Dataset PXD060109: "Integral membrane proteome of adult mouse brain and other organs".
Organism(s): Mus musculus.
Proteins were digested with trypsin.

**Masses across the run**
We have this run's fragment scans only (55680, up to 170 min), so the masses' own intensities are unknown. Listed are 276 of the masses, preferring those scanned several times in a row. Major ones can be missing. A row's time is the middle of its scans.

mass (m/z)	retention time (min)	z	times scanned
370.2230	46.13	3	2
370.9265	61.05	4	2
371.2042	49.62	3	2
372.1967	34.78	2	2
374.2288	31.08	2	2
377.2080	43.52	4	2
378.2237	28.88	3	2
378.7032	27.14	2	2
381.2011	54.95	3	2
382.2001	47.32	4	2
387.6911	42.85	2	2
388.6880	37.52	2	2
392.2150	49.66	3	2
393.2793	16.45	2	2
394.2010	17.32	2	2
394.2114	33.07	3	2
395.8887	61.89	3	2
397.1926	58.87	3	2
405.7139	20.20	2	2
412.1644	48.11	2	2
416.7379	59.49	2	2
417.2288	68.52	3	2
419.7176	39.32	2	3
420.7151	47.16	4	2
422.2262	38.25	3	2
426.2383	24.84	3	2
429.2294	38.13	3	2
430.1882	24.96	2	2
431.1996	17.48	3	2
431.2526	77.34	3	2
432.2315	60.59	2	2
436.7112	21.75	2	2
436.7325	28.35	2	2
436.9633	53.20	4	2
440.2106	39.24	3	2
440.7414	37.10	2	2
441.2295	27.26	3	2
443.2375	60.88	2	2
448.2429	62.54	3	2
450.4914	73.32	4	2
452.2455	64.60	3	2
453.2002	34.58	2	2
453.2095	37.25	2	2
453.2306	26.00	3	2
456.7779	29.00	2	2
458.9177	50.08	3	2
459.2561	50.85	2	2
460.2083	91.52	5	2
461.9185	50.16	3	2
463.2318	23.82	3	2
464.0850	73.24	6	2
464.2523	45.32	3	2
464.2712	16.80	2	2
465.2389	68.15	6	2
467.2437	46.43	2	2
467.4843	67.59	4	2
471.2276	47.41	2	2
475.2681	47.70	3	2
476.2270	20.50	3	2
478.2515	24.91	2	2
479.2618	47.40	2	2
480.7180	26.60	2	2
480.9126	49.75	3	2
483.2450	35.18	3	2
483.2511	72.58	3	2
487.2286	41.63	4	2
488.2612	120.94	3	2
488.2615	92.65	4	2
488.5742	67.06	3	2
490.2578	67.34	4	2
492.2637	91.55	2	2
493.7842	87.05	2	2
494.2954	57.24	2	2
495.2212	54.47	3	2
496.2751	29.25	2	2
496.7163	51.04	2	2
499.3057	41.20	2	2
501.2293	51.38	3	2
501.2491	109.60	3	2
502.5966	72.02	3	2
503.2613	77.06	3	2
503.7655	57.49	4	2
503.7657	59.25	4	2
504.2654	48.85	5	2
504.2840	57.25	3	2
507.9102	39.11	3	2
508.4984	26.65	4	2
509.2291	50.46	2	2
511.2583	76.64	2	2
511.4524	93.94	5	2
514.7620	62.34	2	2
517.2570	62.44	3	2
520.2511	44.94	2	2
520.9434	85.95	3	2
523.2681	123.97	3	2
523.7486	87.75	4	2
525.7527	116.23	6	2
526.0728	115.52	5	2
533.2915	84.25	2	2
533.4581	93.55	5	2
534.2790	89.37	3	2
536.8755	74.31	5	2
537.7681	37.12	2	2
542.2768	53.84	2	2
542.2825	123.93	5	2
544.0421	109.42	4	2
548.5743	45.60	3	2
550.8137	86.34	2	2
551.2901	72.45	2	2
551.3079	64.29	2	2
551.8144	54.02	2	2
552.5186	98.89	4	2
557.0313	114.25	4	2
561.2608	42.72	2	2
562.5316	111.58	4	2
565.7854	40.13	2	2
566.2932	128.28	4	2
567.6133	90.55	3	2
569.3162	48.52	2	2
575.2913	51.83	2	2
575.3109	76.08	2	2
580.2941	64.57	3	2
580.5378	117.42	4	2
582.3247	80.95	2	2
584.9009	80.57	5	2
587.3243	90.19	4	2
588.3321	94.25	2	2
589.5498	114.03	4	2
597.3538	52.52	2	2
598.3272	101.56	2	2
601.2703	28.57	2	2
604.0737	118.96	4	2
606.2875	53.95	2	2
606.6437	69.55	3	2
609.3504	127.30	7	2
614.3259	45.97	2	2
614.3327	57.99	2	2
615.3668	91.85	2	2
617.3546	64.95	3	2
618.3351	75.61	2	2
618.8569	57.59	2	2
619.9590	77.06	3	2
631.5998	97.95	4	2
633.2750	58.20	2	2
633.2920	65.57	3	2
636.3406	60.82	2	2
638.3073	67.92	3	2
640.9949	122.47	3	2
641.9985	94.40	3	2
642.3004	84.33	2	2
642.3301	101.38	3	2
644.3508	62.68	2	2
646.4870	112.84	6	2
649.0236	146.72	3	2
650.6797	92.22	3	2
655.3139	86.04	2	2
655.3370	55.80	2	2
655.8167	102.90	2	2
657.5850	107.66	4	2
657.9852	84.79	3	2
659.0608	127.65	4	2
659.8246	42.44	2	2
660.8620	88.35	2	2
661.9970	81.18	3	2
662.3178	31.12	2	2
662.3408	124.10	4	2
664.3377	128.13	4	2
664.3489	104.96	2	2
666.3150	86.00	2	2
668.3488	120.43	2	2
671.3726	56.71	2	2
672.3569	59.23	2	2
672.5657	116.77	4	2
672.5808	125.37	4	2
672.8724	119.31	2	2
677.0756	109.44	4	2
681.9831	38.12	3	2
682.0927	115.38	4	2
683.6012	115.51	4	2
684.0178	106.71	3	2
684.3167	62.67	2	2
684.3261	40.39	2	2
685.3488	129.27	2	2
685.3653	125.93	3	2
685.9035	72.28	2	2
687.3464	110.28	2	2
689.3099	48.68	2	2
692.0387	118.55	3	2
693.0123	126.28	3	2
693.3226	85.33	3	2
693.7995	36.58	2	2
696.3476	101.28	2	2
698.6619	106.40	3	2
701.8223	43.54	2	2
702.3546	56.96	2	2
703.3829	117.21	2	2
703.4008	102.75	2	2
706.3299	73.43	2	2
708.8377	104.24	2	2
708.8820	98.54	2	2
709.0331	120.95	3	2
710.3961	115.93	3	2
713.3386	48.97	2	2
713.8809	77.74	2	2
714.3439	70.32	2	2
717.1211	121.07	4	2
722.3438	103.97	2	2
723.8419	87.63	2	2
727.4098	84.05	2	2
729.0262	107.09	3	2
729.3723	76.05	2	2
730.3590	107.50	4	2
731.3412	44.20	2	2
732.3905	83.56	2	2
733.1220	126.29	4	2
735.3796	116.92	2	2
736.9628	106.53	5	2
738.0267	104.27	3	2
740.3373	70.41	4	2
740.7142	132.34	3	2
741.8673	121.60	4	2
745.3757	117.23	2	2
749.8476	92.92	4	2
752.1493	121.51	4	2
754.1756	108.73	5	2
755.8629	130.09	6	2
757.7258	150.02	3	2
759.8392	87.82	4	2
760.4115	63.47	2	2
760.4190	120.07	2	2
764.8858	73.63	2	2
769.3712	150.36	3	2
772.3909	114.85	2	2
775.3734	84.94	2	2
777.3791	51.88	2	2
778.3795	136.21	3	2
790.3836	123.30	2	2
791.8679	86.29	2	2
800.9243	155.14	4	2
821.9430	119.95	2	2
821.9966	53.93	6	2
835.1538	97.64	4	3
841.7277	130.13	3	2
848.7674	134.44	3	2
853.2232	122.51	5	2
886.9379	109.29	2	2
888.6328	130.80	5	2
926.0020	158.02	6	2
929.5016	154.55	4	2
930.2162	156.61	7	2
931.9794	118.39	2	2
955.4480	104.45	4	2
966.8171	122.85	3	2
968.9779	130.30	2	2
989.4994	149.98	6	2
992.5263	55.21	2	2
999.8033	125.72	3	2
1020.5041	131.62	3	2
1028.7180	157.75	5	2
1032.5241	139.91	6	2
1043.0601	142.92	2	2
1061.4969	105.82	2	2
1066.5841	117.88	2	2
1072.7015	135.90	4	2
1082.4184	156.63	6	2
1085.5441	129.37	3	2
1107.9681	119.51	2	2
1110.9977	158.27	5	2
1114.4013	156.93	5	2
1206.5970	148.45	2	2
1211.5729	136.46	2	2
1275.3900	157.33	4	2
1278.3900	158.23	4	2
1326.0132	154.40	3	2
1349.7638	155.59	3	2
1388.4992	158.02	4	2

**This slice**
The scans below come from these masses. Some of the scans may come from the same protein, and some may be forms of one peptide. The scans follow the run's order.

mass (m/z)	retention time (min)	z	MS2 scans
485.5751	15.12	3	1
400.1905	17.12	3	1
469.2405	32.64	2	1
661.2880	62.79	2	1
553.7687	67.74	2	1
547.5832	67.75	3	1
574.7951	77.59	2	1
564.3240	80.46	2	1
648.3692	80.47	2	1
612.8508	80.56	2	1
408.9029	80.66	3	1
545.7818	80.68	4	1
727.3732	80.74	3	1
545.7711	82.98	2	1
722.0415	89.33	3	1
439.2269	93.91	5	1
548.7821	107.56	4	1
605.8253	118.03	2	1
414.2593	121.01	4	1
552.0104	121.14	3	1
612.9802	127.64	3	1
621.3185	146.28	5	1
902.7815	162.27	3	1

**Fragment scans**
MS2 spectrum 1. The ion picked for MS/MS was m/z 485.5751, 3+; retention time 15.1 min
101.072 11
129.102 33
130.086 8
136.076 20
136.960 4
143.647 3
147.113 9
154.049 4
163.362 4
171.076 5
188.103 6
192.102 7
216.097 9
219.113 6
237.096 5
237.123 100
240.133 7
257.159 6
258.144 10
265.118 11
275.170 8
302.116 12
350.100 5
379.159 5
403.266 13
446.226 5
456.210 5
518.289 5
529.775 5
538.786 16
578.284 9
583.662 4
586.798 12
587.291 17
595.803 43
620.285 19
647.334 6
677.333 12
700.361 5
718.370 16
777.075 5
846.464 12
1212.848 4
Call: TYNTEKAEDKQK
Est. probability: 99%
Matched peaks:
| m/z | ion |
|---|---|
| 101.072 | imm Q |
| 129.102 | y1-18 |
| 130.086 | y1-17 |
| 136.076 | imm Y |
| 147.113 | y1 |
| 188.103 | internal-NT-28 |
| 216.097 | internal-NT |
| 237.123 | a2 |
| 257.159 | y2-18 |
| 258.144 | y2-17 |
| 265.118 | b2 |
| 275.170 | y2 |
| 379.159 | b3 |
| 403.266 | y3 |
| 518.289 | y4 |
| 529.775 | y9-18^2 |
| 538.786 | y9^2 |
| 586.798 | y10-18^2 |
| 587.291 | y10-17^2 |
| 595.803 | y10^2 |
| 647.334 | y5 |
| 677.333 | y11^2 |
| 700.361 | y6-18 |
| 718.370 | y6 |
| 846.464 | y7 |

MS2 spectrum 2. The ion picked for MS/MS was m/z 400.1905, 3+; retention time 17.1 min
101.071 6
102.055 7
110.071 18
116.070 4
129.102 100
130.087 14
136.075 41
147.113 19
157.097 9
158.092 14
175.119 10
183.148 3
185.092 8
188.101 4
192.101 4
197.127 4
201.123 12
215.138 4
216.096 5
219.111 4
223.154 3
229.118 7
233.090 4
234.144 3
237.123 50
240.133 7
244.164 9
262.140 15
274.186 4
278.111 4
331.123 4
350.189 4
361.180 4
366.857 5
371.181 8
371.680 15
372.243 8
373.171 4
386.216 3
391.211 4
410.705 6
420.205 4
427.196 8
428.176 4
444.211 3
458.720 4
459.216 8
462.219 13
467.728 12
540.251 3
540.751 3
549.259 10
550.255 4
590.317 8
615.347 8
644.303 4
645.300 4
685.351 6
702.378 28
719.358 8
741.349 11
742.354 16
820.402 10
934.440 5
Against scan 1, the neutral mass is about 256.15 Da lighter. The peaks in common include scan 1's y1. Moved by the same mass, divided by the ion's charge: that scan's y4 to 262.140 (y2 here), y6 to 462.219 (y4 here), y7 to 590.317 (y5 here), y9^2 to 410.705 (y7^2 here), y10^2 to 467.728 (y8^2 here).
Call: TYNTEKAEDK
Est. probability: 99%
Matched peaks:
| m/z | ion |
|---|---|
| 102.055 | imm E |
| 129.102 | y1-18 |
| 130.087 | y1-17 |
| 136.075 | imm Y |
| 147.113 | y1 |
| 237.123 | a2 |
| 262.140 | y2 |
| 373.171 | y3-18 |
| 410.705 | y7^2 |
| 444.211 | y4-18 |
| 458.720 | y8-18^2 |
| 459.216 | y8-17^2 |
| 462.219 | y4 |
| 467.728 | y8^2 |
| 540.251 | y9-18^2 |
| 540.751 | y9-17^2 |
| 549.259 | y9^2 |
| 590.317 | y5 |
| 719.358 | y6 |
| 820.402 | y7 |
| 934.440 | y8 |

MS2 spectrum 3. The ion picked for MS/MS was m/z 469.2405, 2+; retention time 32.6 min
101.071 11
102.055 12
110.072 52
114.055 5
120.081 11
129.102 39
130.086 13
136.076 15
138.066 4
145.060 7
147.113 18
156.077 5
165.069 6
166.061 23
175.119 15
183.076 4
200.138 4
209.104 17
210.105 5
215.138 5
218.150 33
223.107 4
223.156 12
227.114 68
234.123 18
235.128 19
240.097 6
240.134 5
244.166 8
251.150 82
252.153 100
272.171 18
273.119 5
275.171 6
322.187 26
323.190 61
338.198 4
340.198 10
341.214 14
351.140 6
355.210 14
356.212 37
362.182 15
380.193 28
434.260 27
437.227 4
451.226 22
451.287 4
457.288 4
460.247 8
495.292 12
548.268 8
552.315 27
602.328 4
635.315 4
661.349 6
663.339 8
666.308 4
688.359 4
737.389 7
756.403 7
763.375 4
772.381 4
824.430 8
Call: (+42.01)-ASGQGPGPPK
Est. probability: 90%
Matched peaks:
| m/z | ion |
|---|---|
| 101.071 | imm Q |
| 114.055 | b1 |
| 129.102 | y1-18 |
| 130.086 | y1-17 |
| 147.113 | y1 |
| 183.076 | b2-18 |
| 240.097 | b3-18 |
| 244.166 | y2 |
| 341.214 | y3 |
| 495.292 | y5 |
| 552.315 | y6 |
| 663.339 | y7-17 |
| 737.389 | y8 |
| 824.430 | y9 |

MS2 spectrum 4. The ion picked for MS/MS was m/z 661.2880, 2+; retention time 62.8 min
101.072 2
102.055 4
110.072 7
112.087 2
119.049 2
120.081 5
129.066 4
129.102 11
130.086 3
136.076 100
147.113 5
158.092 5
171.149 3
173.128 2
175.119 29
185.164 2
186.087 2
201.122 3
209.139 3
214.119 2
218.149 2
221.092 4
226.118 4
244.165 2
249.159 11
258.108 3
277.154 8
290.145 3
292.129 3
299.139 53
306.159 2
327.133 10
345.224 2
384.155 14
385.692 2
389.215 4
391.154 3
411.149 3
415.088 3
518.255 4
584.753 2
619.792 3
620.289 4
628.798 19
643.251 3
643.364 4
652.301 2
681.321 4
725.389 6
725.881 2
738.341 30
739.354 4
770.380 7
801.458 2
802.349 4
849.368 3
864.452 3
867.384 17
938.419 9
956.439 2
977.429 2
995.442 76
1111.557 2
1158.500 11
Call: YYGAEGYEVDR
Est. probability: 99%
Matched peaks:
| m/z | ion |
|---|---|
| 101.072 | internal-GA-28 |
| 102.055 | imm E |
| 112.087 | imm R-17 |
| 129.066 | internal-GA |
| 136.076 | imm Y |
| 158.092 | y1-17 |
| 175.119 | y1 |
| 221.092 | internal-YG |
| 258.108 | internal-GAE |
| 290.145 | y2 |
| 292.129 | internal-YGA |
| 299.139 | a2 |
| 327.133 | b2 |
| 384.155 | b3 |
| 389.215 | y3 |
| 518.255 | y4 |
| 681.321 | y5 |
| 738.341 | y6 |
| 849.368 | y7-18 |
| 867.384 | y7 |
| 938.419 | y8 |
| 977.429 | y9-18 |
| 995.442 | y9 |
| 1158.500 | y10 |

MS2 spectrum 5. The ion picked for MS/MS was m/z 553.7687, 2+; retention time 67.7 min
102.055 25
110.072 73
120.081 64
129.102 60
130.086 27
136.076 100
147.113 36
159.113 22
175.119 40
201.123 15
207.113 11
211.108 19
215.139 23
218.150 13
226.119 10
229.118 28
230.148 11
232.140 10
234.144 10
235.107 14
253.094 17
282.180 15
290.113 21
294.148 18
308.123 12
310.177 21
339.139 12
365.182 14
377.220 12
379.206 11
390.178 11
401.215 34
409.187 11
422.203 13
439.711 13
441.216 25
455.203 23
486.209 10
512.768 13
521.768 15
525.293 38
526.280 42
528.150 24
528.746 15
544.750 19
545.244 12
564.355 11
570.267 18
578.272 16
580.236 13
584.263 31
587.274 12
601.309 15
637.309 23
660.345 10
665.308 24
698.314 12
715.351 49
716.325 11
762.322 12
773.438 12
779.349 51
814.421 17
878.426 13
Call: (+27.99)-LSVNSHFM(+15.99)K
Est. probability: 70%
Other possibilities: LS(+27.99)VNSHFM(+15.99)K (20%)
Matched peaks, assuming the first:
| m/z | ion |
|---|---|
| 110.072 | imm H |
| 120.081 | imm F |
| 129.102 | y1-18 |
| 130.086 | y1-17 |
| 147.113 | y1 |
| 201.123 | a2 |
| 211.108 | b2-18 |
| 229.118 | b2 |
| 230.148 | y2-64 |
| 294.148 | y2 |
| 310.177 | b3-18 |
| 339.139 | internal-NSH |
| 377.220 | y3-64 |
| 390.178 | y6^2 |
| 439.711 | y7^2 |
| 441.216 | y3 |
| 486.209 | internal-NSHF |
| 521.768 | parent-64^2 |
| 578.272 | y4 |
| 601.309 | y5-64 |
| 665.308 | y5 |
| 715.351 | y6-64 |
| 762.322 | y6-17 |
| 779.349 | y6 |
| 814.421 | y7-64 |
| 878.426 | y7 |

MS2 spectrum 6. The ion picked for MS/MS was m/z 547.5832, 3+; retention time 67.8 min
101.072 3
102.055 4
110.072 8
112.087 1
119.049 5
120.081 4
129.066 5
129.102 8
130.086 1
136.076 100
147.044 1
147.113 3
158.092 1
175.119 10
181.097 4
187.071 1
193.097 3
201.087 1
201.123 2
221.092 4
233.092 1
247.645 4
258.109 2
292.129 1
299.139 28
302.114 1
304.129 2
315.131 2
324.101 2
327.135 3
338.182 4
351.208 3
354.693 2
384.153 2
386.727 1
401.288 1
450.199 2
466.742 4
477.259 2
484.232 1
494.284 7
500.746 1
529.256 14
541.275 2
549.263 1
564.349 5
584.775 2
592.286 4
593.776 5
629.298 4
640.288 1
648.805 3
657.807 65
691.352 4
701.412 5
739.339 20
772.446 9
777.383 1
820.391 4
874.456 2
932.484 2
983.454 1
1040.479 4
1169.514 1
Relative to scan 4, the neutral mass is about 319.17 Da heavier. The peaks in common include scan 4's b2, b3 and y1.
Call: YYGAEGYEVDRYR
Est. probability: 99%
Matched peaks:
| m/z | ion |
|---|---|
| 101.072 | internal-GA-28 |
| 102.055 | imm E |
| 112.087 | imm R-17 |
| 129.066 | internal-GA |
| 136.076 | imm Y |
| 158.092 | y1-17 |
| 175.119 | y1 |
| 187.071 | internal-EG |
| 193.097 | internal-YG-28 |
| 201.087 | internal-AE |
| 221.092 | internal-YG |
| 247.645 | y3^2 |
| 258.109 | internal-GAE |
| 292.129 | internal-YGA |
| 299.139 | a2 |
| 315.131 | internal-GAEG |
| 327.135 | b2 |
| 338.182 | y2 |
| 354.693 | y5^2 |
| 384.153 | b3 |
| 477.259 | y3-17 |
| 494.284 | y3 |
| 500.746 | y7^2 |
| 529.256 | y8^2 |
| 584.775 | y9-18^2 |
| 592.286 | y4-17 |
| 593.776 | y9^2 |
| 629.298 | y10^2 |
| 648.805 | y11-18^2 |
| 657.807 | y11^2 |
| 691.352 | y5-17 |
| 739.339 | y12^2 |
| 820.391 | y6-17 |
| 983.454 | y7-17 |
| 1040.479 | y8-17 |
| 1169.514 | y9-17 |

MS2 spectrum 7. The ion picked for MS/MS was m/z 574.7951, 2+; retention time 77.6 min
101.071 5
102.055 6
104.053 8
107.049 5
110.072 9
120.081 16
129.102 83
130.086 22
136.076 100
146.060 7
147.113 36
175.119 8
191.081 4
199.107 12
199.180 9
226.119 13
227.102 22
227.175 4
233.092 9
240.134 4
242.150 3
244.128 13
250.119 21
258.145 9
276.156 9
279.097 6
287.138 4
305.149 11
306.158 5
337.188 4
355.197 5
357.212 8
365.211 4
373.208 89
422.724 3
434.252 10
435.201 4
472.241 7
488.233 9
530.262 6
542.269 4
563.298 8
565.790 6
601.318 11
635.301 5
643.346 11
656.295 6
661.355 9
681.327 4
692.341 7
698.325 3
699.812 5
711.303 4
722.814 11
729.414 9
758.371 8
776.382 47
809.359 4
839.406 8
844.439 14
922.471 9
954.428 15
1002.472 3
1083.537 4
Call: (+27.99)-LYDKIDPEK
Est. probability: 85%
Matched peaks:
| m/z | ion |
|---|---|
| 102.055 | imm E |
| 129.102 | y1-18 |
| 130.086 | y1-17 |
| 136.076 | imm Y |
| 147.113 | y1 |
| 199.107 | internal-PE-28 |
| 227.102 | internal-PE |
| 244.128 | internal-DK |
| 258.145 | y2-18 |
| 276.156 | y2 |
| 279.097 | internal-YD |
| 287.138 | b2-18 |
| 305.149 | b2 |
| 355.197 | y3-18 |
| 357.212 | internal-DKI |
| 365.211 | y6^2 |
| 373.208 | y3 |
| 422.724 | y7^2 |
| 472.241 | internal-DKID |
| 488.233 | y4 |
| 530.262 | b4-18 |
| 565.790 | parent-18^2 |
| 601.318 | y5 |
| 643.346 | b5-18 |
| 661.355 | b5 |
| 729.414 | y6 |
| 758.371 | b6-18 |
| 776.382 | b6 |
| 844.439 | y7 |
| 1002.472 | b8 |

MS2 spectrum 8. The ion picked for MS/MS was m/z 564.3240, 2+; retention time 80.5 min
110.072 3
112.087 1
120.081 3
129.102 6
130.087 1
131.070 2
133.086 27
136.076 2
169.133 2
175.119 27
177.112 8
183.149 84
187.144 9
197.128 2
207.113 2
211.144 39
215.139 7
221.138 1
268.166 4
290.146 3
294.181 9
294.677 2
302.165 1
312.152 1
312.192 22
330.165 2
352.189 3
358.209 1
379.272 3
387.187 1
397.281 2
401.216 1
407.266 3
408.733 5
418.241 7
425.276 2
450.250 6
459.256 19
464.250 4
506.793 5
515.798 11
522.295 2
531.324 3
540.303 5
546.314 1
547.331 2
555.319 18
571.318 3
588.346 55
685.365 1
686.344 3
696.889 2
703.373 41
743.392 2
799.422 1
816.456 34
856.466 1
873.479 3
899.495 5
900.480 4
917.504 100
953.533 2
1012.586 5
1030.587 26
Call: PLTLDGIKDR
Est. probability: 99%
Matched peaks:
| m/z | ion |
|---|---|
| 112.087 | imm R-17 |
| 175.119 | y1 |
| 183.149 | a2 |
| 187.144 | internal-LT-28 |
| 197.128 | internal-LT-18 |
| 211.144 | b2 |
| 215.139 | internal-LT |
| 290.146 | y2 |
| 294.181 | b3-18 |
| 294.677 | y5^2 |
| 312.192 | b3 |
| 330.165 | internal-TLD |
| 352.189 | y6^2 |
| 387.187 | internal-TLDG |
| 397.281 | a4 |
| 401.216 | y3-17 |
| 407.266 | b4-18 |
| 408.733 | y7^2 |
| 418.241 | y3 |
| 425.276 | b4 |
| 450.250 | y8-18^2 |
| 459.256 | y8^2 |
| 506.793 | y9-18^2 |
| 515.798 | y9^2 |
| 522.295 | b5-18 |
| 531.324 | y4 |
| 540.303 | b5 |
| 555.319 | parent-18^2 |
| 571.318 | y5-17 |
| 588.346 | y5 |
| 685.365 | y6-18 |
| 686.344 | y6-17 |
| 703.373 | y6 |
| 816.456 | y7 |
| 899.495 | y8-18 |
| 900.480 | y8-17 |
| 917.504 | y8 |
| 953.533 | b9 |
| 1012.586 | y9-18 |
| 1030.587 | y9 |

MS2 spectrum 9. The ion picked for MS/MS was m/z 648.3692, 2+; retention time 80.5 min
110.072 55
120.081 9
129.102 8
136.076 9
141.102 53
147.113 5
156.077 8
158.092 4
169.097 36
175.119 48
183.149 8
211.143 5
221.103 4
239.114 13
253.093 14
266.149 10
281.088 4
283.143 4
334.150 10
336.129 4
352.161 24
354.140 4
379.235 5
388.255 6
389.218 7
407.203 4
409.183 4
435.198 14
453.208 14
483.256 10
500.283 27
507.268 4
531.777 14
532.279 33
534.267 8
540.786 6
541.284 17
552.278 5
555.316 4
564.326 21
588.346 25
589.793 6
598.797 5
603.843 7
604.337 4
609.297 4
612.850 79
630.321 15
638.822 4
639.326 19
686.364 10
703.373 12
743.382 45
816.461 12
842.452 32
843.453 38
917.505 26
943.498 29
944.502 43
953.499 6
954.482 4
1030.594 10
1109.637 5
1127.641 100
Compared with scan 8, the neutral mass is about 168.09 Da heavier. Recurring here: scan 8's y1, y5, y6, y7, y8 and y9. Shifted by that mass: that scan's b2 to 379.235 (b4 here).
Call: APPLTLDGIKDR
Est. probability: 99%
Matched peaks:
| m/z | ion |
|---|---|
| 141.102 | a2 |
| 158.092 | y1-17 |
| 169.097 | b2 |
| 175.119 | y1 |
| 183.149 | internal-PL-28 |
| 211.143 | internal-PL |
| 266.149 | b3 |
| 379.235 | b4 |
| 555.316 | y10-18^2 |
| 564.326 | y10^2 |
| 588.346 | y5 |
| 603.843 | y11-18^2 |
| 604.337 | y11-17^2 |
| 612.850 | y11^2 |
| 703.373 | y6 |
| 816.461 | y7 |
| 917.505 | y8 |
| 1030.594 | y9 |
| 1109.637 | y10-18 |
| 1127.641 | y10 |

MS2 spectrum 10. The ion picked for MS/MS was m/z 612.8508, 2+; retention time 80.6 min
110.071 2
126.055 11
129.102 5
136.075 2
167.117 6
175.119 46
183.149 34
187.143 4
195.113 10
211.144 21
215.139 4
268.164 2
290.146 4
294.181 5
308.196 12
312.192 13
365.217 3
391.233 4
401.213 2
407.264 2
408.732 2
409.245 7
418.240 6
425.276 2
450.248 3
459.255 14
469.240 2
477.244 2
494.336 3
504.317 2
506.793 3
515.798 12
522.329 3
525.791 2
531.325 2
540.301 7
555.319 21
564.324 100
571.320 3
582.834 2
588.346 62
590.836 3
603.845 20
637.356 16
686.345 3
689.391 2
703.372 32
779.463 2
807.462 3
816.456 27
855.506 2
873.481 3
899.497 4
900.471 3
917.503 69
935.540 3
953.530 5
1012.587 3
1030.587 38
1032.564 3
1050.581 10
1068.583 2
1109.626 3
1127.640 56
Against scan 9, this peptide measures about 71.04 Da lighter. The peaks in common include scan 9's y1, y5, y6, y7, y8, y9, y10 and y10^2. Shifted by that mass: that scan's b3 to 195.113 (b2 here), b4 to 308.196 (b3 here).
Call: PPLTLDGIKDR
Est. probability: 99%
Matched peaks:
| m/z | ion |
|---|---|
| 167.117 | a2 |
| 175.119 | y1 |
| 183.149 | internal-PL-28 |
| 187.143 | internal-LT-28 |
| 195.113 | b2 |
| 211.144 | internal-PL |
| 215.139 | internal-LT |
| 290.146 | y2 |
| 294.181 | internal-PLT-18 |
| 308.196 | b3 |
| 312.192 | internal-PLT |
| 391.233 | b4-18 |
| 401.213 | y3-17 |
| 408.732 | y7^2 |
| 409.245 | b4 |
| 418.240 | y3 |
| 425.276 | internal-PLTL |
| 450.248 | y8-18^2 |
| 459.255 | y8^2 |
| 494.336 | a5 |
| 504.317 | b5-18 |
| 506.793 | y9-18^2 |
| 515.798 | y9^2 |
| 522.329 | b5 |
| 525.791 | b10^2 |
| 531.325 | y4 |
| 540.301 | internal-PLTLD |
| 555.319 | y10-18^2 |
| 564.324 | y10^2 |
| 571.320 | y5-17 |
| 588.346 | y5 |
| 603.845 | parent-18^2 |
| 637.356 | b6 |
| 686.345 | y6-17 |
| 703.372 | y6 |
| 779.463 | a8 |
| 807.462 | b8 |
| 816.456 | y7 |
| 899.497 | y8-18 |
| 900.471 | y8-17 |
| 917.503 | y8 |
| 1030.587 | y9 |
| 1032.564 | b10-18 |
| 1050.581 | b10 |
| 1109.626 | y10-18 |
| 1127.640 | y10 |

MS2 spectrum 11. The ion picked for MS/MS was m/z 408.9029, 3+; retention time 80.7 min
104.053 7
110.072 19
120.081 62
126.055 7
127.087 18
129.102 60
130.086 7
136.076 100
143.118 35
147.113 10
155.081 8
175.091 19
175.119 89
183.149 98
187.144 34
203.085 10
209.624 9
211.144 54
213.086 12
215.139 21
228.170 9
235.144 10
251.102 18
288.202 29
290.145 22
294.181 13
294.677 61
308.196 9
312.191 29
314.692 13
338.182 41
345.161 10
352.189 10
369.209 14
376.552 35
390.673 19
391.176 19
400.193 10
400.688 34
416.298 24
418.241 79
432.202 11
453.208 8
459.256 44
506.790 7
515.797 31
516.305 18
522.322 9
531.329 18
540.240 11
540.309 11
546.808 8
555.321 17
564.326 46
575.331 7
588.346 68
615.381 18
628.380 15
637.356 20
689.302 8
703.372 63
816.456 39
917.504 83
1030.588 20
Same neutral mass as scan 10, in a different charge state and at about the same time. Shared peaks include scan 10's y5, y6, y7, y8, y8^2, y9, y9^2 and y10^2.
Call: PPLTLDGIKDR
Est. probability: 99%
Matched peaks:
| m/z | ion |
|---|---|
| 175.119 | y1 |
| 183.149 | internal-PL-28 |
| 187.144 | internal-LT-28 |
| 209.624 | y3^2 |
| 211.144 | internal-PL |
| 215.139 | internal-LT |
| 290.145 | y2 |
| 294.181 | internal-PLT-18 |
| 294.677 | y5^2 |
| 308.196 | b3 |
| 312.191 | internal-PLT |
| 352.189 | y6^2 |
| 376.552 | y10^3 |
| 418.241 | y3 |
| 459.256 | y8^2 |
| 506.790 | y9-18^2 |
| 515.797 | y9^2 |
| 522.322 | b5 |
| 531.329 | y4 |
| 555.321 | y10-18^2 |
| 564.326 | y10^2 |
| 588.346 | y5 |
| 637.356 | b6 |
| 703.372 | y6 |
| 816.456 | y7 |
| 917.504 | y8 |
| 1030.588 | y9 |

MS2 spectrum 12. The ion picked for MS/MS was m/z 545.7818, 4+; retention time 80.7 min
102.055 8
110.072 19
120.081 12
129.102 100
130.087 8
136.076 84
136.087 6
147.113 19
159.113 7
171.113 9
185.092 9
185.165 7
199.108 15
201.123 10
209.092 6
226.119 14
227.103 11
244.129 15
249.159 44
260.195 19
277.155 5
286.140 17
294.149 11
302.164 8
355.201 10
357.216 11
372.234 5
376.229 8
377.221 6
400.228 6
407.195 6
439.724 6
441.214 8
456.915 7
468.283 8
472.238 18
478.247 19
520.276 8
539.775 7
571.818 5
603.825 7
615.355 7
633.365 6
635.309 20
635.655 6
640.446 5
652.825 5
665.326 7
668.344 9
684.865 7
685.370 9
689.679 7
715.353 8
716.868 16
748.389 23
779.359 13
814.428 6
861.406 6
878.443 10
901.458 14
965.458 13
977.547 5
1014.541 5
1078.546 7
Call: LYDKIDPEKLSVNSHFM(+15.99)K
Est. probability: 99%
Matched peaks:
| m/z | ion |
|---|---|
| 102.055 | imm E |
| 110.072 | imm H |
| 120.081 | imm F |
| 129.102 | y1-18 |
| 130.087 | y1-17 |
| 136.076 | imm Y |
| 147.113 | y1 |
| 199.108 | internal-PE-28 |
| 201.123 | internal-LS |
| 209.092 | internal-PE-18 |
| 227.103 | internal-PE |
| 244.129 | internal-DK |
| 249.159 | a2 |
| 277.155 | b2 |
| 294.149 | y2 |
| 355.201 | internal-PEK |
| 357.216 | internal-DKI |
| 377.221 | y3-64 |
| 407.195 | internal-YDK |
| 441.214 | y3 |
| 468.283 | internal-PEKL |
| 472.238 | internal-DKID |
| 478.247 | y12^3 |
| 520.276 | b4 |
| 539.775 | y9^2 |
| 571.818 | y10-64^2 |
| 603.825 | y10^2 |
| 615.355 | b5-18 |
| 633.365 | b5 |
| 668.344 | y11^2 |
| 684.865 | y12-64^2 |
| 685.370 | y12-64^2 M+1 |
| 689.679 | y17^3 |
| 715.353 | y6-64 |
| 716.868 | y12^2 |
| 748.389 | b6 |
| 779.359 | y6 |
| 814.428 | y7-64 |
| 861.406 | y7-17 |
| 901.458 | y8-64 |
| 965.458 | y8 |
| 1014.541 | y9-64 |
| 1078.546 | y9 |

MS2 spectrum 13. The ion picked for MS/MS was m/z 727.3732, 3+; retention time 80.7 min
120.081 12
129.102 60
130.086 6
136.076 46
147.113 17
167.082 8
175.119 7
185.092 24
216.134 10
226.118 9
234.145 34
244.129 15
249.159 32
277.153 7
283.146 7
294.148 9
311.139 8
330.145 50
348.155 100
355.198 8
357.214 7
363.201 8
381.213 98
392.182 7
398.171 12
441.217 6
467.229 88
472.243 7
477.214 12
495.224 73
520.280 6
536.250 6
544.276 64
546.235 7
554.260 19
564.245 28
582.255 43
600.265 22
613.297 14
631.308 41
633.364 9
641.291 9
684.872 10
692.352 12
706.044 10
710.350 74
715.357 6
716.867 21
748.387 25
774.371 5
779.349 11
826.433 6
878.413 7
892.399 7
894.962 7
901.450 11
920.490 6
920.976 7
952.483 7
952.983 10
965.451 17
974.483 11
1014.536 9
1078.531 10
The same neutral mass as scan 12, in a different charge state and at about the same time. The peaks in common include that scan's b6, y1, y2, y3, y6, y8, y9 and y12^2.
Call: LYDKIDPEKLSVNSHFM(+15.99)K
Est. probability: 99%
Matched peaks:
| m/z | ion |
|---|---|
| 120.081 | imm F |
| 129.102 | y1-18 |
| 130.086 | y1-17 |
| 136.076 | imm Y |
| 147.113 | y1 |
| 249.159 | a2 |
| 277.153 | b2 |
| 294.148 | y2 |
| 355.198 | internal-PEK |
| 357.214 | internal-DKI |
| 392.182 | b3 |
| 441.217 | y3 |
| 472.243 | internal-DKID |
| 520.280 | b4 |
| 633.364 | b5 |
| 706.044 | parent-64^3 |
| 715.357 | y6-64 |
| 716.867 | y12^2 |
| 748.387 | b6 |
| 779.349 | y6 |
| 878.413 | y7 |
| 894.962 | y15^2 |
| 901.450 | y8-64 |
| 920.490 | y16-64^2 |
| 952.483 | y16^2 |
| 952.983 | y16^2 M+1 |
| 965.451 | y8 |
| 974.483 | b8 |
| 1014.536 | y9-64 |
| 1078.531 | y9 |

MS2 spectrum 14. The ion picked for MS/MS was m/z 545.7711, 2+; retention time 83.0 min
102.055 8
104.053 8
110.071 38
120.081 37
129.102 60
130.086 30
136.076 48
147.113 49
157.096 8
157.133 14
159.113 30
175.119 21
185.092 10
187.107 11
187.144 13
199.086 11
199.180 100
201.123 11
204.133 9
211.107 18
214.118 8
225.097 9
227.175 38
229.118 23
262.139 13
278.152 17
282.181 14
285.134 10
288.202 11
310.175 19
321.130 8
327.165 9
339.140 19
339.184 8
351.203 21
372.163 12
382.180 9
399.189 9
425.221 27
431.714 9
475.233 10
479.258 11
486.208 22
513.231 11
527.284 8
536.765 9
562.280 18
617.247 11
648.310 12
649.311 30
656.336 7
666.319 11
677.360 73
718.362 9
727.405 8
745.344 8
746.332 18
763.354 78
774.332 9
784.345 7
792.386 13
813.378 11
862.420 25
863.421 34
Call: (+27.99)-LSVNSHFMK
Est. probability: 85%
Matched peaks:
| m/z | ion |
|---|---|
| 104.053 | imm M |
| 110.071 | imm H |
| 120.081 | imm F |
| 129.102 | y1-18 |
| 130.086 | y1-17 |
| 147.113 | y1 |
| 159.113 | internal-SV-28 |
| 187.107 | internal-SV |
| 201.123 | a2 |
| 211.107 | b2-18 |
| 214.118 | internal-VN |
| 225.097 | internal-SH |
| 229.118 | b2 |
| 278.152 | y2 |
| 285.134 | internal-HF |
| 310.175 | b3-18 |
| 321.130 | internal-NSH-18 |
| 339.140 | internal-NSH |
| 372.163 | internal-SHF |
| 382.180 | y6^2 |
| 425.221 | y3 |
| 431.714 | y7^2 |
| 475.233 | y8^2 |
| 486.208 | internal-NSHF |
| 536.765 | parent-18^2 |
| 562.280 | y4 |
| 648.310 | b6-18 |
| 649.311 | y5 |
| 666.319 | b6 |
| 745.344 | y6-18 |
| 746.332 | y6-17 |
| 763.354 | y6 |
| 813.378 | b7 |
| 862.420 | y7 |

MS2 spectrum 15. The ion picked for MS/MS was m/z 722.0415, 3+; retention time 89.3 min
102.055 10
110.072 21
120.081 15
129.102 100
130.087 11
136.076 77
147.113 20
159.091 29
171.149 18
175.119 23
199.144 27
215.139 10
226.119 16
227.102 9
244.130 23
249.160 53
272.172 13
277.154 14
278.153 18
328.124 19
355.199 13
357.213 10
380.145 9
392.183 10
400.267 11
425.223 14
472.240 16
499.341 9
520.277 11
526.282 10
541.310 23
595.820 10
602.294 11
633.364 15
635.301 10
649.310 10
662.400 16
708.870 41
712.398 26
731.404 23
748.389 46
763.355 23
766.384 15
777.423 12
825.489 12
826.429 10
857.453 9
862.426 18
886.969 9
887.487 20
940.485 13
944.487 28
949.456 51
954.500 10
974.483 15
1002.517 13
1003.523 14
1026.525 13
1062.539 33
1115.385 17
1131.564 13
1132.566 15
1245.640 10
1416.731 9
Relative to scan 13, the neutral mass is about 16.00 Da lighter. Shared peaks include scan 13's b2, b3, b4, b5, b6, b8 and y1. Moved by the same mass: scan 13's y2 to 278.153, y3 to 425.223, y6 to 763.355, y7 to 862.426, y8 to 949.456.
Call: LYDKIDPEKLSVNSHFMK
Est. probability: 99%
Matched peaks:
| m/z | ion |
|---|---|
| 102.055 | imm E |
| 110.072 | imm H |
| 120.081 | imm F |
| 129.102 | y1-18 |
| 130.087 | y1-17 |
| 136.076 | imm Y |
| 147.113 | y1 |
| 227.102 | internal-PE |
| 244.130 | internal-DK |
| 249.160 | a2 |
| 277.154 | b2 |
| 278.153 | y2 |
| 355.199 | internal-PEK |
| 357.213 | internal-DKI |
| 392.183 | b3 |
| 425.223 | y3 |
| 472.240 | internal-DKID |
| 520.277 | b4 |
| 595.820 | y10^2 |
| 633.364 | b5 |
| 649.310 | y5 |
| 708.870 | y12^2 |
| 748.389 | b6 |
| 763.355 | y6 |
| 766.384 | y13^2 |
| 862.426 | y7 |
| 886.969 | y15^2 |
| 944.487 | y16^2 |
| 949.456 | y8 |
| 974.483 | b8 |
| 1062.539 | y9 |
| 1416.731 | y12 |

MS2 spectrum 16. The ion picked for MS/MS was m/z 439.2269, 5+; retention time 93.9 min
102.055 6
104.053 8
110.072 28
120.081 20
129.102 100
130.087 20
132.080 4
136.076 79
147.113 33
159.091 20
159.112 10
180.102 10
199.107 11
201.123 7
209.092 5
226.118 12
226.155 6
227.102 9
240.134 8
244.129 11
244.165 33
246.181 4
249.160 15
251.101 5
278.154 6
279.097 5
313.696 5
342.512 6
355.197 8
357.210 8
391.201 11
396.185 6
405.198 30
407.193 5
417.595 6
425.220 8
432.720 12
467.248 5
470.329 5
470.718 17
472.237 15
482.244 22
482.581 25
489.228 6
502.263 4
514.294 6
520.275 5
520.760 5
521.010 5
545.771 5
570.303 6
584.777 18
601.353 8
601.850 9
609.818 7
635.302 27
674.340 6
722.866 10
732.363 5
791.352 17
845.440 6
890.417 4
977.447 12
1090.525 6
Against scan 15, the neutral mass is about 28.00 Da heavier. Recurring here: scan 15's b4, y1, y2 and y3. Shifted by that mass, divided by the ion's charge: scan 15's y6 to 791.352, y7 to 890.417, y8 to 977.447, y9 to 1090.525, y10^2 to 609.818.
Call: LYDKIDPEKLSVNS(+27.99)HFMK
Est. probability: 85%
Matched peaks:
| m/z | ion |
|---|---|
| 102.055 | imm E |
| 104.053 | imm M |
| 110.072 | imm H |
| 120.081 | imm F |
| 129.102 | y1-18 |
| 130.087 | y1-17 |
| 136.076 | imm Y |
| 147.113 | y1 |
| 249.160 | a2 |
| 278.154 | y2 |
| 355.197 | internal-PEK |
| 407.193 | internal-YDK |
| 425.220 | y3 |
| 472.237 | internal-DKID |
| 482.244 | y12^3 |
| 482.581 | y12^3 M+1 |
| 489.228 | y8^2 |
| 502.263 | b4-18 |
| 520.275 | b4 |
| 545.771 | y9^2 |
| 609.818 | y10^2 |
| 674.340 | y11^2 |
| 722.866 | y12^2 |
| 791.352 | y6 |
| 845.440 | b7 |
| 890.417 | y7 |
| 977.447 | y8 |
| 1090.525 | y9 |

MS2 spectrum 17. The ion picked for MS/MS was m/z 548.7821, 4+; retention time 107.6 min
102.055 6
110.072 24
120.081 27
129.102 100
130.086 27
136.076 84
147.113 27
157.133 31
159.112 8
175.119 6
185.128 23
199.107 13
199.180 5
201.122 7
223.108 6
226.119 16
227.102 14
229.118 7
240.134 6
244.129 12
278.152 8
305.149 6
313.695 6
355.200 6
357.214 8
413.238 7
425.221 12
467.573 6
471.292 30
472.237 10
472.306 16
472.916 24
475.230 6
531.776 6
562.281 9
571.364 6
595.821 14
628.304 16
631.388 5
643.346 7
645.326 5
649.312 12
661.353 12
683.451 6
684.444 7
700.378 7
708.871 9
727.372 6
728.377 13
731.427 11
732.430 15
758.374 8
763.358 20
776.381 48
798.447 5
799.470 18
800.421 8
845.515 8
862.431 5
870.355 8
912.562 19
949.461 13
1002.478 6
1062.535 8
Same neutral mass as scan 16, in a different charge state, but 14 min later. A modification may sit on another residue here, which would move the fragments between the two sites. The peaks in common include scan 16's y1, y2 and y3.
Call: (+27.99)-LYDKIDPEKLSVNSHFMK
Est. probability: 80%
Matched peaks:
| m/z | ion |
|---|---|
| 102.055 | imm E |
| 110.072 | imm H |
| 120.081 | imm F |
| 129.102 | y1-18 |
| 130.086 | y1-17 |
| 136.076 | imm Y |
| 147.113 | y1 |
| 199.107 | internal-PE-28 |
| 201.122 | internal-LS |
| 227.102 | internal-PE |
| 229.118 | internal-ID |
| 244.129 | internal-DK |
| 278.152 | y2 |
| 305.149 | b2 |
| 355.200 | internal-PEK |
| 357.214 | internal-DKI |
| 425.221 | y3 |
| 472.237 | internal-DKID |
| 472.916 | y12^3 |
| 475.230 | y8^2 |
| 531.776 | y9^2 |
| 562.281 | y4 |
| 595.821 | y10^2 |
| 643.346 | b5-18 |
| 649.312 | y5 |
| 661.353 | b5 |
| 708.871 | y12^2 |
| 758.374 | b6-18 |
| 763.358 | y6 |
| 776.381 | b6 |
| 862.431 | y7 |
| 949.461 | y8 |
| 1002.478 | b8 |
| 1062.535 | y9 |

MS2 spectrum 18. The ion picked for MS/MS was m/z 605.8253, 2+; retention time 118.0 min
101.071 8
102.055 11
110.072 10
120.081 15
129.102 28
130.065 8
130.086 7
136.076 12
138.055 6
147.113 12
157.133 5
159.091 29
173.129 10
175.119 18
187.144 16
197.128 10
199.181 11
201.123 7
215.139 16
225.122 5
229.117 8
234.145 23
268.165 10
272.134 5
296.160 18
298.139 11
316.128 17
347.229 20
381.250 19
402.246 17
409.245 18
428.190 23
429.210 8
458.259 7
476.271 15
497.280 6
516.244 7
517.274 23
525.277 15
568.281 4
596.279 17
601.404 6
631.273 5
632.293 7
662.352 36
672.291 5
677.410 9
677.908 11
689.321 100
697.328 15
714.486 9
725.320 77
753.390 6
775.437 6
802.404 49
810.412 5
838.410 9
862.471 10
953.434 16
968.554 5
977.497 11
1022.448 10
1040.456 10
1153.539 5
Call: (-17.03)-QLALIGDDINR
Est. probability: 99%
Matched peaks:
| m/z | ion |
|---|---|
| 101.071 | imm Q |
| 175.119 | y1 |
| 197.128 | a2 |
| 225.122 | b2 |
| 268.165 | a3 |
| 272.134 | y2-17 |
| 296.160 | b3 |
| 381.250 | a4 |
| 402.246 | y3 |
| 409.245 | b4 |
| 517.274 | y4 |
| 632.293 | y5 |
| 672.291 | y6-17 |
| 689.321 | y6 |
| 802.404 | y7 |

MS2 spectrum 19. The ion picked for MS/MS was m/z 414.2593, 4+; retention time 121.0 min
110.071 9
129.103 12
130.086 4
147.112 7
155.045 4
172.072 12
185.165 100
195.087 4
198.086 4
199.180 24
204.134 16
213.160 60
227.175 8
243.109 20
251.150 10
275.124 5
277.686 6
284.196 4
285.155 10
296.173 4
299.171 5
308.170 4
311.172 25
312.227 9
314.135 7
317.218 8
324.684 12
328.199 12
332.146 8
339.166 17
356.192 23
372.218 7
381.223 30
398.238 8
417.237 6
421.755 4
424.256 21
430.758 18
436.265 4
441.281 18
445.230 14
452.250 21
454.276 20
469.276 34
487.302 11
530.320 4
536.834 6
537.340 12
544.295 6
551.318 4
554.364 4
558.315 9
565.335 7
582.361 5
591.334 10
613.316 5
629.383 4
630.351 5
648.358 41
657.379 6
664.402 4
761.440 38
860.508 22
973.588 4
Call: LLGNAIVIVLGHHLGK
Est. probability: 99%
Matched peaks:
| m/z | ion |
|---|---|
| 110.071 | imm H |
| 129.103 | y1-18 |
| 130.086 | y1-17 |
| 147.112 | y1 |
| 172.072 | internal-GN |
| 185.165 | internal-IV-28 |
| 195.087 | internal-GH |
| 199.180 | a2 |
| 204.134 | y2 |
| 213.160 | internal-IV |
| 227.175 | b2 |
| 243.109 | internal-GNA |
| 251.150 | internal-HL |
| 275.124 | internal-HH |
| 284.196 | b3 |
| 285.155 | internal-LGN |
| 296.173 | y5^2 |
| 299.171 | internal-NAI |
| 308.170 | internal-LGH |
| 312.227 | internal-VIV |
| 317.218 | y3 |
| 324.684 | y6^2 |
| 332.146 | internal-GHH |
| 356.192 | internal-LGNA |
| 381.223 | y7^2 |
| 398.238 | b4 |
| 430.758 | y8^2 |
| 436.265 | y4-18 |
| 441.281 | a5 |
| 445.230 | internal-LGHH |
| 452.250 | b5-17 |
| 454.276 | y4 |
| 469.276 | b5 |
| 487.302 | y9^2 |
| 536.834 | y10^2 |
| 554.364 | a6 |
| 565.335 | b6-17 |
| 582.361 | b6 |
| 591.334 | y5 |
| 648.358 | y6 |
| 664.402 | b7-17 |
| 761.440 | y7 |
| 860.508 | y8 |
| 973.588 | y9 |

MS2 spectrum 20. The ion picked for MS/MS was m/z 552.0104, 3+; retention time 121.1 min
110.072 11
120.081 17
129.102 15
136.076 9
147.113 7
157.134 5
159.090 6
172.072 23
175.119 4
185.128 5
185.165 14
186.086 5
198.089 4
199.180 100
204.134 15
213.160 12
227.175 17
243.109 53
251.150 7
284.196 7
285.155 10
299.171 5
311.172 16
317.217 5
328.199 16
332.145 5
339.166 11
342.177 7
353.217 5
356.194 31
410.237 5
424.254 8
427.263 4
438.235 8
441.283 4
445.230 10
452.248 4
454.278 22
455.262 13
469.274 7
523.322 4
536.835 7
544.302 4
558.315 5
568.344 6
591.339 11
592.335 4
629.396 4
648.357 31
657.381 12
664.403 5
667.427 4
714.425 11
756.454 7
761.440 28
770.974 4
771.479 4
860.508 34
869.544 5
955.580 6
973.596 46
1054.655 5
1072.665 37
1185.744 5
The same neutral mass as scan 19, at another charge and at about the same time. Recurring here: scan 19's y3, y4, y5, y6, y7, y8, y9 and y10^2.
Call: LLGNAIVIVLGHHLGK
Est. probability: 99%
Matched peaks:
| m/z | ion |
|---|---|
| 110.072 | imm H |
| 129.102 | y1-18 |
| 147.113 | y1 |
| 157.134 | internal-AI-28 |
| 172.072 | internal-GN |
| 185.128 | internal-AI |
| 185.165 | internal-IV-28 |
| 186.086 | internal-NA |
| 199.180 | a2 |
| 204.134 | y2 |
| 213.160 | internal-IV |
| 227.175 | b2 |
| 243.109 | internal-GNA |
| 251.150 | internal-HL |
| 284.196 | b3 |
| 285.155 | internal-LGN |
| 299.171 | internal-NAI |
| 317.217 | y3 |
| 332.145 | internal-GHH |
| 356.194 | internal-LGNA |
| 441.283 | a5 |
| 445.230 | internal-LGHH |
| 452.248 | b5-17 |
| 454.278 | y4 |
| 469.274 | b5 |
| 536.835 | y10^2 |
| 591.339 | y5 |
| 648.357 | y6 |
| 664.403 | b7-17 |
| 714.425 | y14^2 |
| 761.440 | y7 |
| 770.974 | y15^2 |
| 771.479 | y15^2 M+1 |
| 860.508 | y8 |
| 973.596 | y9 |
| 1072.665 | y10 |
| 1185.744 | y11 |

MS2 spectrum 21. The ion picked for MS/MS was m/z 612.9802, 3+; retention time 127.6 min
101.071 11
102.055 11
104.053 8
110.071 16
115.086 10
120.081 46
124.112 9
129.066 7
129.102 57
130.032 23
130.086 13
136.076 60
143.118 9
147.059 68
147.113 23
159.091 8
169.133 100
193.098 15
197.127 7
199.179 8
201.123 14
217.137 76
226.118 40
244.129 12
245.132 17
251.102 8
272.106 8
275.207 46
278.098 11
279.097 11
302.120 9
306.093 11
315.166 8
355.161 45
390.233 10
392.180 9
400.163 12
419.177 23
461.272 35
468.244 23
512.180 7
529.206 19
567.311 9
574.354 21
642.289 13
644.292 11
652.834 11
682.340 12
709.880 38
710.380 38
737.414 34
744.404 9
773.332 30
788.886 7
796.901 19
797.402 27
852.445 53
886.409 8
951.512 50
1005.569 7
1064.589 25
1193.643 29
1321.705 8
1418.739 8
Call: LMC(+71.04)PQEIVDYIADKK
Est. probability: 90%
Matched peaks:
| m/z | ion |
|---|---|
| 101.071 | imm Q |
| 102.055 | imm E |
| 104.053 | imm M |
| 129.102 | y1-18 |
| 130.086 | y1-17 |
| 136.076 | imm Y |
| 147.113 | y1 |
| 217.137 | a2 |
| 226.118 | internal-PQ |
| 244.129 | internal-DK |
| 245.132 | b2 |
| 251.102 | internal-DY-28 |
| 272.106 | internal-C(+71.04)P |
| 275.207 | y2 |
| 278.098 | internal-MC(+71.04)-28 |
| 279.097 | internal-DY |
| 306.093 | internal-MC(+71.04) |
| 315.166 | internal-ADK |
| 355.161 | internal-PQE |
| 390.233 | y3 |
| 392.180 | internal-DYI |
| 400.163 | internal-C(+71.04)PQ |
| 419.177 | b3 |
| 461.272 | y4 |
| 468.244 | internal-PQEI |
| 529.206 | internal-C(+71.04)PQE |
| 567.311 | internal-PQEIV |
| 574.354 | y5 |
| 644.292 | b5 |
| 652.834 | y11-17^2 |
| 682.340 | internal-PQEIVD |
| 709.880 | y12^2 |
| 710.380 | y12^2 M+1 |
| 737.414 | y6 |
| 773.332 | b6 |
| 796.901 | y13^2 |
| 797.402 | y13^2 M+1 |
| 852.445 | y7 |
| 886.409 | b7 |
| 951.512 | y8 |
| 1064.589 | y9 |
| 1193.643 | y10 |
| 1321.705 | y11 |
| 1418.739 | y12 |

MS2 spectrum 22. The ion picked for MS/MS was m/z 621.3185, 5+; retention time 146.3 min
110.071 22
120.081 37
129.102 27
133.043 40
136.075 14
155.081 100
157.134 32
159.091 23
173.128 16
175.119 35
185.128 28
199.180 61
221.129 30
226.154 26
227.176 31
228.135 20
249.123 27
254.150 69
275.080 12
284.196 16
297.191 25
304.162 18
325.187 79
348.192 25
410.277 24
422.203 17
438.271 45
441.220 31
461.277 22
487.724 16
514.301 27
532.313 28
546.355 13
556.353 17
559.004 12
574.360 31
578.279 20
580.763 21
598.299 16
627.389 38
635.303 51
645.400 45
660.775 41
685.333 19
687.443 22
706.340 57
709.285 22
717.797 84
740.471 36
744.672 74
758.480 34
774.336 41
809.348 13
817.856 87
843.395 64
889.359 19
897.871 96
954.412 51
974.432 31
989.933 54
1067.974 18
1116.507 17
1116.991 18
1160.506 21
Call: none found

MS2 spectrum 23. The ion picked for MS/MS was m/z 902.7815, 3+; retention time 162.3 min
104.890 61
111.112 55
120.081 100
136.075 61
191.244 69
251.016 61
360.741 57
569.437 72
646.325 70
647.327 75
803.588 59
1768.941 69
Call: no reliable match

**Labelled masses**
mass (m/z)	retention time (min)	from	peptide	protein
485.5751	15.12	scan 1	TYNTEKAEDKQK	Tm9sf2
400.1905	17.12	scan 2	TYNTEKAEDK	Tm9sf2
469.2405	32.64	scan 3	(+42.01)-ASGQGPGPPK	Bak1
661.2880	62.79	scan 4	YYGAEGYEVDR	Abcb6
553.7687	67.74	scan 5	(+27.99)-LSVNSHFM(+15.99)K (site uncertain)	Ndufab1
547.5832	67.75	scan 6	YYGAEGYEVDRYR	Abcb6
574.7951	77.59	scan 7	(+27.99)-LYDKIDPEK	Ndufab1
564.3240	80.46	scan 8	PLTLDGIKDR	Ndufab1
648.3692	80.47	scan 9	APPLTLDGIKDR	Ndufab1
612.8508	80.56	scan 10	PPLTLDGIKDR	Ndufab1
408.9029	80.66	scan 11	PPLTLDGIKDR	Ndufab1
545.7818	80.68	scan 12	LYDKIDPEKLSVNSHFM(+15.99)K	Ndufab1
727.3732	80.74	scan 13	LYDKIDPEKLSVNSHFM(+15.99)K	Ndufab1
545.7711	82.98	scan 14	(+27.99)-LSVNSHFMK	Ndufab1
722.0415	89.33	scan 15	LYDKIDPEKLSVNSHFMK	Ndufab1
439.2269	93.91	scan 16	LYDKIDPEKLSVNS(+27.99)HFMK	Ndufab1
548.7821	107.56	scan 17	(+27.99)-LYDKIDPEKLSVNSHFMK (uncertain)	Ndufab1, if the peptide is right
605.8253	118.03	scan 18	(-17.03)-QLALIGDDINR	Bak1
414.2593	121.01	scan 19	LLGNAIVIVLGHHLGK	Hbb-b2 (or a close relative)
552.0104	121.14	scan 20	LLGNAIVIVLGHHLGK	Hbb-b2 (or a close relative)
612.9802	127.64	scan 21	LMC(+71.04)PQEIVDYIADKK	Ndufab1
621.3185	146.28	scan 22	not assigned	-
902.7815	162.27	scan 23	not assigned	-

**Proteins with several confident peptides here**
- Scans 1 and 2: 2 peptides of Transmembrane 9 superfamily member 2 (Tm9sf2, P58021). These scans cover residues 126-137 of its 662 residues.
- Scans 3 and 18: 2 peptides of Bcl-2 homologous antagonist/killer (Bak1, O08734). These scans cover residues 2-11 and 75-85 of its 209 residues.
- Scans 4 and 6: 2 peptides of ATP-binding cassette sub-family B member 6 (Abcb6, Q9DC29). These scans cover residues 465-477 of its 842 residues.
- Scans 5, 7, 8, 9, 10, 11, 12, 13, 14, 15, 16 and 21: 7 peptides of Acyl carrier protein, mitochondrial (Ndufab1, Q9CR21). These scans cover residues 71-82, 89-106 and 138-152 of its 156 residues. Scan 17 may belong here too.